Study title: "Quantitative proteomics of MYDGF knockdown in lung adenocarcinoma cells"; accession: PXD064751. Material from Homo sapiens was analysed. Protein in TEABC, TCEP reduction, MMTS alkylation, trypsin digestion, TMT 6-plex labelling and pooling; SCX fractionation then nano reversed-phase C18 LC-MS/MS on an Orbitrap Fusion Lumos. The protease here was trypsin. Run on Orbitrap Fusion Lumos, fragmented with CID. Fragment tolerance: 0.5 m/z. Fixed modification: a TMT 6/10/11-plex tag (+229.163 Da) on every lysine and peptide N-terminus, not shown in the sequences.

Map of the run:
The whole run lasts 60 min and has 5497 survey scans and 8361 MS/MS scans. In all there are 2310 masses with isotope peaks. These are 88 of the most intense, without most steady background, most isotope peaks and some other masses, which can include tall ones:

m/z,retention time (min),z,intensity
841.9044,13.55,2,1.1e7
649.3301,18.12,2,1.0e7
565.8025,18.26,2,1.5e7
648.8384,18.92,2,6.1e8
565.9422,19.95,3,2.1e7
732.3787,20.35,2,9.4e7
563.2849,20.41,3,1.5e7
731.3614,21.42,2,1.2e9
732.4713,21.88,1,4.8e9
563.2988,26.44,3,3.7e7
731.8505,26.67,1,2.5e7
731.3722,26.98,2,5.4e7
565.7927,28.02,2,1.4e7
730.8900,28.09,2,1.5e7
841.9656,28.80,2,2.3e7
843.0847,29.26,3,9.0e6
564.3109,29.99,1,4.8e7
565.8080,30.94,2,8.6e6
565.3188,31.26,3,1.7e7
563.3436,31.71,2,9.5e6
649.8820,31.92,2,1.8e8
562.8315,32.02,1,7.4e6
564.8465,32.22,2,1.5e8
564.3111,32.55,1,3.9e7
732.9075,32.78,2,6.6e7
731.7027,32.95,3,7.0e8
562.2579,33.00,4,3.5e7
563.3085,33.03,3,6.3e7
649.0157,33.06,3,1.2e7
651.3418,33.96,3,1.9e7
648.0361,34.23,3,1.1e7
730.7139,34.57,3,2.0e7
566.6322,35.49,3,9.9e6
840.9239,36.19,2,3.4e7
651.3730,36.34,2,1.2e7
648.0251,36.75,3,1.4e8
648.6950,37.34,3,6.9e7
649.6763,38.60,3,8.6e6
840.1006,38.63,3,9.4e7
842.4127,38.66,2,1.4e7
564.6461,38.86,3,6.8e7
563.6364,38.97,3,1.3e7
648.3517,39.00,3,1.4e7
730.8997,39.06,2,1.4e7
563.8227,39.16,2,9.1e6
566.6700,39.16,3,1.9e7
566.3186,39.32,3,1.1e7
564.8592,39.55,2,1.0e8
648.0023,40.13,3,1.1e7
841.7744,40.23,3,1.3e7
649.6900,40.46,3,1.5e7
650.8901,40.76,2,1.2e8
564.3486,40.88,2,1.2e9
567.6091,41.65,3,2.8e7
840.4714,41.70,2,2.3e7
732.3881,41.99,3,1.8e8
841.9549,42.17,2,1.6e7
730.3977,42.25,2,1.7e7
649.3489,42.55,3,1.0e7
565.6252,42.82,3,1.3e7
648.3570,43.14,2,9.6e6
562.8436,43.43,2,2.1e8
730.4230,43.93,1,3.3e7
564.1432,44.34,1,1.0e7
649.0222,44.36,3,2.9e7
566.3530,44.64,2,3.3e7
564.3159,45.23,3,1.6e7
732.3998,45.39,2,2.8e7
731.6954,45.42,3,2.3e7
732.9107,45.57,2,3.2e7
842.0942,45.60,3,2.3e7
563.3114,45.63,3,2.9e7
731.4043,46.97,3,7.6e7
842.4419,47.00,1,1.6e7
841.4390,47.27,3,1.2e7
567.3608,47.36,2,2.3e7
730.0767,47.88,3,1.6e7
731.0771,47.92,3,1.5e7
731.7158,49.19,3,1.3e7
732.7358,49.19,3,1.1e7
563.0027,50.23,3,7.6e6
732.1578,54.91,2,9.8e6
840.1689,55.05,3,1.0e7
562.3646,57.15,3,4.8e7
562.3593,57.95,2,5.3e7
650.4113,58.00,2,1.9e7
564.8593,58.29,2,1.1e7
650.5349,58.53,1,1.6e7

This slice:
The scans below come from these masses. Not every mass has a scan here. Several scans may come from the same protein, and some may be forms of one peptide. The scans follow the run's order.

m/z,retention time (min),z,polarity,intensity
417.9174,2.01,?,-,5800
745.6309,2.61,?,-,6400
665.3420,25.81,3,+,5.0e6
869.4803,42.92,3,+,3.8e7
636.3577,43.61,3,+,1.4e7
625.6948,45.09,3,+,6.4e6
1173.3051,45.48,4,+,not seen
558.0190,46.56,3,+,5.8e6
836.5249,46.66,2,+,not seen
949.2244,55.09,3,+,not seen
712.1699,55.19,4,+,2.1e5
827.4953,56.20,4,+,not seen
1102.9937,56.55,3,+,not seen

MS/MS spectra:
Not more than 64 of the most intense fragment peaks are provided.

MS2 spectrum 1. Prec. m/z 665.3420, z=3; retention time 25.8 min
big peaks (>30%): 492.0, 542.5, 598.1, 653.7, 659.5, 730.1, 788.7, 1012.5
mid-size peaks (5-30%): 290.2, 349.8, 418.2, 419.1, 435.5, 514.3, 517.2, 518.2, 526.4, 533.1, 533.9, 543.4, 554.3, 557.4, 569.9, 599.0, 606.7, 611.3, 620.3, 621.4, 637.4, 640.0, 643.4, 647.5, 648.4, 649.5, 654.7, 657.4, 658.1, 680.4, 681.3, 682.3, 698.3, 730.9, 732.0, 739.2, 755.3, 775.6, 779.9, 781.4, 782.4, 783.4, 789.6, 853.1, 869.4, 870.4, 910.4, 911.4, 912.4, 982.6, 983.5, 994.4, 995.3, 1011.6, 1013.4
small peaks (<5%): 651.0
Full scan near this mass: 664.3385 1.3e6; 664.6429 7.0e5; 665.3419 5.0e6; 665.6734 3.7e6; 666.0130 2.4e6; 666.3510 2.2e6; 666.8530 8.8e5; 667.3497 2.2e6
Peak annotations: 290.2 is y2, 419.1 is y3, 518.2 is y4, 681.3 is y5, 782.4 is y6, 911.4 is y7, 1012.5 is y8, 620.3 is y10++, 514.3 is b3, 698.3 is b5, 755.3 is b6, 869.4 is b7, 982.6 is b8, 492.0 is b8++, 542.5 is b9++, 606.7 is b10++, 657.4 is b11++, 739.2 is b12++, 788.7 is b13++, 853.1 is b14++, 910.4 is b15++, 994.4 is y8-H2O, 554.3 is y9-H2O++, 680.4 is b5-H2O, 598.1 is b10-H2O++, 730.1 is b12-H2O++, 611.3 is b4 or y10-H2O++, 659.5 is precursor-H2O+++, 682.3 is y5 M+1, 783.4 is y6 M+1, 912.4 is y7 M+1, 983.5 is b8 M+1, 995.3 is y8-H2O M+1, 1013.4 is y8 M+1
Ranked matches:
1) VANPSGNLTETYVQ[+0.9840]DR: good

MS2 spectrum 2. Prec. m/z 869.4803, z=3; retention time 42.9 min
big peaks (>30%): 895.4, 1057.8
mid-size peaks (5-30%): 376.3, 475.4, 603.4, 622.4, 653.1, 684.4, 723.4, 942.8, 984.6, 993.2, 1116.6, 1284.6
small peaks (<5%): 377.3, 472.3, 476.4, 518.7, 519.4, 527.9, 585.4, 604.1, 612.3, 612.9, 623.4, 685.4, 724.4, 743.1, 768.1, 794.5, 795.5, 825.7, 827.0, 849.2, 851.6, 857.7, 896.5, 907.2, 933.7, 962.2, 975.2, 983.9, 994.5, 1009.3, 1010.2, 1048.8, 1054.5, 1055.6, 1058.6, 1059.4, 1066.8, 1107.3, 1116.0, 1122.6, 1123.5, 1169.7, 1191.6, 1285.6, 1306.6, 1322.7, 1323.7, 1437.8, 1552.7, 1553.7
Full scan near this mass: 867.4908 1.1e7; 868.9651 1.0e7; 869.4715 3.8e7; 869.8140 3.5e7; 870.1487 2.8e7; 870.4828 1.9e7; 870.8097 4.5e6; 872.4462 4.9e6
Peak annotations: 376.3 is y1, 475.4 is y2, 622.4 is y3, 794.5 is y5, 1054.5 is y7, 527.9 is y7++, 1169.7 is y8, 1284.6 is y9, 743.1 is y11++, 684.4 is b4, 994.5 is b8, 1122.6 is b9, 612.3 is b10++, 1322.7 is b11, 1437.8 is b12, 1552.7 is b13, 942.8 is b16++, 603.4 is b10-H2O++, 653.1 is b11-H2O++, 1057.8 is b18-H2O++, 377.3 is y1 M+1, 476.4 is y2 M+1, 623.4 is y3 M+1, 685.4 is b4 M+1, 795.5 is y5 M+1, 1055.6 is y7 M+1, 1123.5 is b9 M+1, 1285.6 is y9 M+1, 1323.7 is b11 M+1, 1553.7 is b13 M+1
Ranked matches:
1) EILVGD[-18.0106]VGQTVDDPYATFVK: fair
2) EILVGDVGQT[-18.0106]VDDPYATFVK: speculative
Localization is not certain.

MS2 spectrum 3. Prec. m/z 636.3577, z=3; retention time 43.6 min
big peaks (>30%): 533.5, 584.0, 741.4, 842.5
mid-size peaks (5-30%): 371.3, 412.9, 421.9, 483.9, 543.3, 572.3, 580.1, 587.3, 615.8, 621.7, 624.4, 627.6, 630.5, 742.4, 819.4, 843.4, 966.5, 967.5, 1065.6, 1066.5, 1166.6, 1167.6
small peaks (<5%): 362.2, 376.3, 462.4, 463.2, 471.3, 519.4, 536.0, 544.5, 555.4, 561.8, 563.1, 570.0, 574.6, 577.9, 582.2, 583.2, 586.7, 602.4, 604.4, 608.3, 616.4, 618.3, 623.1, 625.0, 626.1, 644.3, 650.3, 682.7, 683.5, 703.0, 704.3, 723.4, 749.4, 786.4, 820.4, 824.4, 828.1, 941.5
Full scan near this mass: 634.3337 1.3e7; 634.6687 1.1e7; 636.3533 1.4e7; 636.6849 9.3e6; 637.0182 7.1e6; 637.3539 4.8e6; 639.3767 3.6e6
Peak annotations: 543.3 is y5, 644.3 is y6, 741.4 is y7, 371.3 is y7++, 842.5 is y8, 421.9 is y8++, 941.5 is y9, 471.3 is y9++, 602.4 is y11++, 704.3 is b4, 819.4 is b5, 966.5 is b6, 483.9 is b6++, 1065.6 is b7, 533.5 is b7++, 1166.6 is b8, 584.0 is b8++, 630.5 is precursor-H2O+++, 544.5 is y5 M+1, 742.4 is y7 M+1, 820.4 is b5 M+1, 843.4 is y8 M+1, 967.5 is b6 M+1, 1066.5 is b7 M+1, 1167.6 is b8 M+1
Ranked matches:
1) VM[+31.9898]VLDFVTPTPLGTR: good

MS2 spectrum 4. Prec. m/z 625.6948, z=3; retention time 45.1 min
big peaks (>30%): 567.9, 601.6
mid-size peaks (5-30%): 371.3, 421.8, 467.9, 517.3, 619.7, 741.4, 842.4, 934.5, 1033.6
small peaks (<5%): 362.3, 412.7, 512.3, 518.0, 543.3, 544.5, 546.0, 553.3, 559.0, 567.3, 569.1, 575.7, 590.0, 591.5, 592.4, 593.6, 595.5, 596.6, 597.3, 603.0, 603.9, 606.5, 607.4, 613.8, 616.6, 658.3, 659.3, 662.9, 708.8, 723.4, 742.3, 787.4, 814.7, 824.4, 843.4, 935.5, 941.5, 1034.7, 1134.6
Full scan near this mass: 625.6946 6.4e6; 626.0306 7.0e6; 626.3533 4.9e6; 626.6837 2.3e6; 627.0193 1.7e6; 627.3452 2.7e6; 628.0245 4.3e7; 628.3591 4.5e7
Relative to scan 3, the neutral mass is about 31.99 Da lighter. Shared peaks include scan 3's y5, y7, y7++, y8 and y8++. Shifted by that mass, divided by the ion's charge: that scan's b5 to 787.4, b6 to 934.5, b7 to 1033.6, b7++ to 517.3, b8 to 1134.6.
Peak annotations: 543.3 is y5, 741.4 is y7, 371.3 is y7++, 842.4 is y8, 421.8 is y8++, 787.4 is b5, 934.5 is b6, 1033.6 is b7, 517.3 is b7++, 1134.6 is b8, 567.9 is b8++, 616.6 is b9++, 619.7 is precursor-H2O+++, 544.5 is y5 M+1, 742.3 is y7 M+1, 843.4 is y8 M+1, 935.5 is b6 M+1, 1034.7 is b7 M+1
Ranked matches:
1) VMVLDFVTPTPLGTR: firm

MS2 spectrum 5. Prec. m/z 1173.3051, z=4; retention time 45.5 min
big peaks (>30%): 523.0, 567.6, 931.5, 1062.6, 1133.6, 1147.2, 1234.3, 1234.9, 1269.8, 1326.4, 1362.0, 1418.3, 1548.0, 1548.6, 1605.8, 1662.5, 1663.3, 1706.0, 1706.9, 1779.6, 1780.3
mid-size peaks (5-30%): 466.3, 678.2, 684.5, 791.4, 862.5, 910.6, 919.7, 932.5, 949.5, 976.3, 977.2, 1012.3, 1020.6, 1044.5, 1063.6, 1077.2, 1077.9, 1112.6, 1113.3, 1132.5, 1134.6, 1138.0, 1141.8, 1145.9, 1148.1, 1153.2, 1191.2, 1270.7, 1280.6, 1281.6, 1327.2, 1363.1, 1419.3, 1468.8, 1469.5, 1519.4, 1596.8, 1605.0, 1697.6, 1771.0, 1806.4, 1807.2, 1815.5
Peak annotations: 910.6 is y15++, 1234.3 is y20++, 1269.8 is y21++, 1326.4 is y22++, 1362.0 is y23++, 1418.3 is y24++, 1468.8 is y25++, 1519.4 is y26++, 1548.0 is y27++, 1605.0 is y28++, 1662.5 is y29++, 1706.0 is y30++, 1779.6 is y31++, 678.2 is b4, 791.4 is b5, 862.5 is b6, 949.5 is b7, 1062.6 is b8, 1133.6 is b9, 1280.6 is b10, 684.5 is b11++, 1596.8 is b13, 1077.2 is b19++, 1112.6 is b20++, 931.5 is b7-H2O, 1044.5 is b8-H2O, 1147.2 is b21-H2O++ or y18++, 932.5 is b7-H2O M+1, 1063.6 is b8 M+1, 1134.6 is b9 M+1, 1281.6 is b10 M+1
Ranked matches:
1) YPTSIASLAFSNDGTTLAIASSYM[+15.9949]YEM[+15.9949]DDTEHPEDGIFIR: good

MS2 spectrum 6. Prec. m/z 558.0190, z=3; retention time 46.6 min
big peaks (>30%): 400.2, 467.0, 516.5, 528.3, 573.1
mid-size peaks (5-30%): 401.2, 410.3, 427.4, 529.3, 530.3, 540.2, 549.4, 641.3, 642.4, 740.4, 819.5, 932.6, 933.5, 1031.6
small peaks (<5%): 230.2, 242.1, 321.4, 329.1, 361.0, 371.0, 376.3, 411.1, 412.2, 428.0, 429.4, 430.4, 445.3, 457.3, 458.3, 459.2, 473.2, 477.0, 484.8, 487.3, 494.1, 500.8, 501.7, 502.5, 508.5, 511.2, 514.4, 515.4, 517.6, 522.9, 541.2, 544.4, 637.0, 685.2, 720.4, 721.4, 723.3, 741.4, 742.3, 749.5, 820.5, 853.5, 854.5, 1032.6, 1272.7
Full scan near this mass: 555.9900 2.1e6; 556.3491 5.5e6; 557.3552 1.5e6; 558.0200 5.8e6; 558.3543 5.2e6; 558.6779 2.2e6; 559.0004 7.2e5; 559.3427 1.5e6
Peak annotations: 400.2 is y3, 528.3 is y4, 641.3 is y5, 321.4 is y5++, 740.4 is y6, 371.0 is y6++, 853.5 is y7, 427.4 is y7++, 720.4 is b4, 819.5 is b5, 410.3 is b5++, 932.6 is b6, 467.0 is b6++, 1031.6 is b7, 516.5 is b7++, 573.1 is b8++, 1272.7 is b9, 637.0 is b9++, 401.2 is y3 M+1, 529.3 is y4 M+1, 642.4 is y5 M+1, 721.4 is b4 M+1, 741.4 is y6 M+1, 820.5 is b5 M+1, 854.5 is y7 M+1, 933.5 is b6 M+1, 1032.6 is b7 M+1
Ranked matches:
1) LYTLVLVLQPQR: firm

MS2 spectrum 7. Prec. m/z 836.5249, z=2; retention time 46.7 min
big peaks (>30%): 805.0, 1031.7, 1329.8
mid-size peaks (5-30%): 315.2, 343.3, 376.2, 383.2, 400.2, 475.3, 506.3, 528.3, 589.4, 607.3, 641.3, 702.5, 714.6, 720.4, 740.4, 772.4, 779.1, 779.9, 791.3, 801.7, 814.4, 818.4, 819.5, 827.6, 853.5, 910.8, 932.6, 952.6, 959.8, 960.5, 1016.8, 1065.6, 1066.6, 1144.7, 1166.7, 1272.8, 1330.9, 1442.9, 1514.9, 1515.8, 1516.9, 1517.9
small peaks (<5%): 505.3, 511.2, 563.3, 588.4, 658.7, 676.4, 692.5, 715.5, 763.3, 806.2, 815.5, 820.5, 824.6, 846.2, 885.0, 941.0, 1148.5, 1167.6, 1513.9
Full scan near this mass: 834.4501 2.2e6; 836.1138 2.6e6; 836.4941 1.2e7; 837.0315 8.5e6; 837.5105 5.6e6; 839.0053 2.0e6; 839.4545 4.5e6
The same neutral mass as scan 6, in a different charge state and at about the same time. Shared peaks include that scan's b6, b7, b9, y3, y4, y5, y6 and y7.
Peak annotations: 400.2 is y3, 528.3 is y4, 641.3 is y5, 740.4 is y6, 853.5 is y7, 952.6 is y8, 1065.6 is y9, 1166.7 is y10, 1329.8 is y11, 343.3 is b1, 506.3 is b2, 607.3 is b3, 720.4 is b4, 819.5 is b5, 932.6 is b6, 1031.7 is b7, 1144.7 is b8, 1272.8 is b9, 383.2 is y3-NH3, 511.2 is y4-NH3, 589.4 is b3-H2O, 702.5 is b4-H2O, 315.2 is a1, 692.5 is a4, 827.6 is precursor-H2O++, 820.5 is b5 M+1, 1167.6 is y10 M+1, 1330.9 is y11 M+1
Ranked matches:
1) LYTLVLVLQPQR: firm

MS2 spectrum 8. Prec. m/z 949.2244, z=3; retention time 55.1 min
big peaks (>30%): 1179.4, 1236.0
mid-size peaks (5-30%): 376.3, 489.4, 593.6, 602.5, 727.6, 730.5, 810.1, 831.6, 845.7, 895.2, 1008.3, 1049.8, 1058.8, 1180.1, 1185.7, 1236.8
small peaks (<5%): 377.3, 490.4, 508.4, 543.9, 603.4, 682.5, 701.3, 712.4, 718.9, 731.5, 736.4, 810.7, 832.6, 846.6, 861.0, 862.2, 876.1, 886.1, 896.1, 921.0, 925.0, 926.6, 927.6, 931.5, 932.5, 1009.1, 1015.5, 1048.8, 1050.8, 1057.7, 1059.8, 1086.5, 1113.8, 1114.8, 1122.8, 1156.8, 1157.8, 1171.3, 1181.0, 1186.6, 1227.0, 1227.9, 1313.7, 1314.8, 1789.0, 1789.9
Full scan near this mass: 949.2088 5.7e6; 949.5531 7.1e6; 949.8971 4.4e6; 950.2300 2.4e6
Peak annotations: 376.3 is y1, 489.4 is y2, 602.5 is y3, 730.5 is y4, 831.6 is y5, 1057.7 is y7, 1156.8 is y8, 1015.5 is b8, 1086.5 is b9, 1185.7 is b10, 1313.7 is b11, 736.4 is b13++, 810.1 is b14++, 845.7 is b15++, 1789.0 is b16, 895.2 is b16++, 1008.3 is b18++, 1058.8 is b19++, 1122.8 is b20++, 1179.4 is b21++, 1236.0 is b22++, 727.6 is b13-H2O++, 886.1 is b16-H2O++, 1049.8 is b19-H2O++, 1113.8 is b20-H2O++, 377.3 is y1 M+1, 490.4 is y2 M+1, 603.4 is y3 M+1, 731.5 is y4 M+1, 832.6 is y5 M+1, 1157.8 is y8 M+1, 1186.6 is b10 M+1, 1314.8 is b11 M+1, 1789.9 is b16 M+1
Ranked matches:
1) VETDAAQAAVQSAFAVLLTQLIK: firm

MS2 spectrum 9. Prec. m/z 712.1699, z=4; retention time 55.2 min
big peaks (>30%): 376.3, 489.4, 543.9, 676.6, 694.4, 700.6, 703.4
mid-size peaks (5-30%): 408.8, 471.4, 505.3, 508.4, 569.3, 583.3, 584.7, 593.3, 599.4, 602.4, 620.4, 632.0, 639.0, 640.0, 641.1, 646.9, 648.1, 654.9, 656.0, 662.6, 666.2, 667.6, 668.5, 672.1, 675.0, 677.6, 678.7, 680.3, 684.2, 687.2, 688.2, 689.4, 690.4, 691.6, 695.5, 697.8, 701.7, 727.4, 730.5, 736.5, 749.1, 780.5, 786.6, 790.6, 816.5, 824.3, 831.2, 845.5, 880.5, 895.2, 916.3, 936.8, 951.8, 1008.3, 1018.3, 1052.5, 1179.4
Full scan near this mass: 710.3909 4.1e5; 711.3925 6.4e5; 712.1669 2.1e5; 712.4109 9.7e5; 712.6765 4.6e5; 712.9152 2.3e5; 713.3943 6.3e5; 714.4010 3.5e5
Same neutral mass as scan 8, at another charge and at about the same time. The peaks in common include scan 8's b15++, b16++, b18++, b21++, y1, y2, y3 and y4.
Peak annotations: 376.3 is y1, 489.4 is y2, 602.4 is y3, 730.5 is y4, 688.2 is y10++, 831.2 is y13++, 880.5 is y14++, 916.3 is y15++, 816.5 is b6, 543.9 is b9++, 700.6 is b12++, 736.5 is b13++, 845.5 is b15++, 895.2 is b16++, 1008.3 is b18++, 1179.4 is b21++, 471.4 is y2-H2O, 727.4 is b5-H2O or b13-H2O++, 951.8 is y16++ or b17++
Ranked matches:
1) VETDAAQAAVQSAFAVLLTQLIK: good

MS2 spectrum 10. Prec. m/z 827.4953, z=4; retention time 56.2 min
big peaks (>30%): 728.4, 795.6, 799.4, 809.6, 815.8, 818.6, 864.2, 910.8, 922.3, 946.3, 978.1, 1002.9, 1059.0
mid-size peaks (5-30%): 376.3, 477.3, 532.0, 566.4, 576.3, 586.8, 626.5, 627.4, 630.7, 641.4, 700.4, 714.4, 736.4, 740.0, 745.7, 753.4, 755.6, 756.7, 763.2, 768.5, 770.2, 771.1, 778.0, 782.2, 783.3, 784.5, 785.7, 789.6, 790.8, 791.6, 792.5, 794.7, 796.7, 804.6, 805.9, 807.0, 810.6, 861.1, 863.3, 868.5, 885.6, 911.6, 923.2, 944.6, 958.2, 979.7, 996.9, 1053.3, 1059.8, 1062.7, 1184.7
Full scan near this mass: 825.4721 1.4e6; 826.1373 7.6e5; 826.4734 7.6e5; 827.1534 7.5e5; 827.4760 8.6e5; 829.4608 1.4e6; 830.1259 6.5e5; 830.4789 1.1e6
Peak annotations: 376.3 is y1, 477.3 is y2, 576.3 is y3, 818.6 is y5, 1062.7 is y7, 532.0 is y7++, 922.3 is y15++, 714.4 is b6, 861.1 is b16++, 910.8 is b17++, 946.3 is b18++, 1002.9 is b19++, 1059.0 is b20++
Ranked matches:
1) ALGSVGPVDLLVNNAAVALLQPFLEVTK: good

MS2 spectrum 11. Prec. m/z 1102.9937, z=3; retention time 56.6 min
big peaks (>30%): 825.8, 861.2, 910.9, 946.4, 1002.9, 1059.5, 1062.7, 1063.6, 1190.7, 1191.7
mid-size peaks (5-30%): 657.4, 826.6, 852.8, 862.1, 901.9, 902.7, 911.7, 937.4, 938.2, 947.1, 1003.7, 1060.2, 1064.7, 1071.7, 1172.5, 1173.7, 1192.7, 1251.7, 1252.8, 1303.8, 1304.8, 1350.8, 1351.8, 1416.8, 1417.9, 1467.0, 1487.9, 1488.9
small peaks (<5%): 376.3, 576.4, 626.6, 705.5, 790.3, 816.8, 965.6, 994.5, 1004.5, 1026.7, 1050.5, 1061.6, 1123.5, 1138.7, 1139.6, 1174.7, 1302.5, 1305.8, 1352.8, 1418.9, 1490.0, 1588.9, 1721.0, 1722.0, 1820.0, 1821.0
Same neutral mass as scan 10, in a different charge state and at about the same time. Recurring here: scan 10's b16++, b17++, b18++, b19++, y1, y3 and y7.
Peak annotations: 376.3 is y1, 576.4 is y3, 705.5 is y4, 965.6 is y6, 1062.7 is y7, 1190.7 is y8, 1303.8 is y9, 1416.8 is y10, 1487.9 is y11, 657.4 is b5, 1138.7 is b10, 1251.7 is b11, 1350.8 is b12, 825.8 is b15++, 1721.0 is b16, 861.2 is b16++, 1820.0 is b17, 910.9 is b17++, 946.4 is b18++, 1002.9 is b19++, 1059.5 is b20++, 1173.7 is y8-NH3, 1063.6 is y7 M+1, 1139.6 is b10 M+1, 1174.7 is y8-NH3 M+1, 1191.7 is y8 M+1, 1252.8 is b11 M+1, 1304.8 is y9 M+1, 1351.8 is b12 M+1, 1417.9 is y10 M+1, 1488.9 is y11 M+1, 1722.0 is b16 M+1, 1821.0 is b17 M+1
Ranked matches:
1) ALGSVGPVDLLVNNAAVALLQPFLEVTK: firm

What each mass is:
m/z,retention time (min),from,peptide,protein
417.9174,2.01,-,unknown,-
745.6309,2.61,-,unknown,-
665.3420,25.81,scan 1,VANPSGNLTETYVQ[+0.9840]DR,FLNA
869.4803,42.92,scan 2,EILVGD[-18.0106]VGQTVDDPYATFVK (site uncertain),CFL1
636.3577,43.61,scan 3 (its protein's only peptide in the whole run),VM[+31.9898]VLDFVTPTPLGTR,TXNRD1 (rests on one peptide)
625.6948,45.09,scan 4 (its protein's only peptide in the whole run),VMVLDFVTPTPLGTR,TXNRD1 (rests on one peptide)
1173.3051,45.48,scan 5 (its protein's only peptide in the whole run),YPTSIASLAFSNDGTTLAIASSYM[+15.9949]YEM[+15.9949]DDTEHPEDGIFIR,BUB3 (rests on one peptide)
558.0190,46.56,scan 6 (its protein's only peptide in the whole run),LYTLVLVLQPQR,NUDT1 (rests on one peptide)
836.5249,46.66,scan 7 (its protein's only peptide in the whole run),LYTLVLVLQPQR,NUDT1 (rests on one peptide)
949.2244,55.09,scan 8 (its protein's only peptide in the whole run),VETDAAQAAVQSAFAVLLTQLIK,CDK13 (rests on one peptide)
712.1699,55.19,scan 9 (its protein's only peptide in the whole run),VETDAAQAAVQSAFAVLLTQLIK,CDK13 (rests on one peptide)
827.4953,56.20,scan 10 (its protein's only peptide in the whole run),ALGSVGPVDLLVNNAAVALLQPFLEVTK,DCXR (rests on one peptide)
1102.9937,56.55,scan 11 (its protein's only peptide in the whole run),ALGSVGPVDLLVNNAAVALLQPFLEVTK,DCXR (rests on one peptide)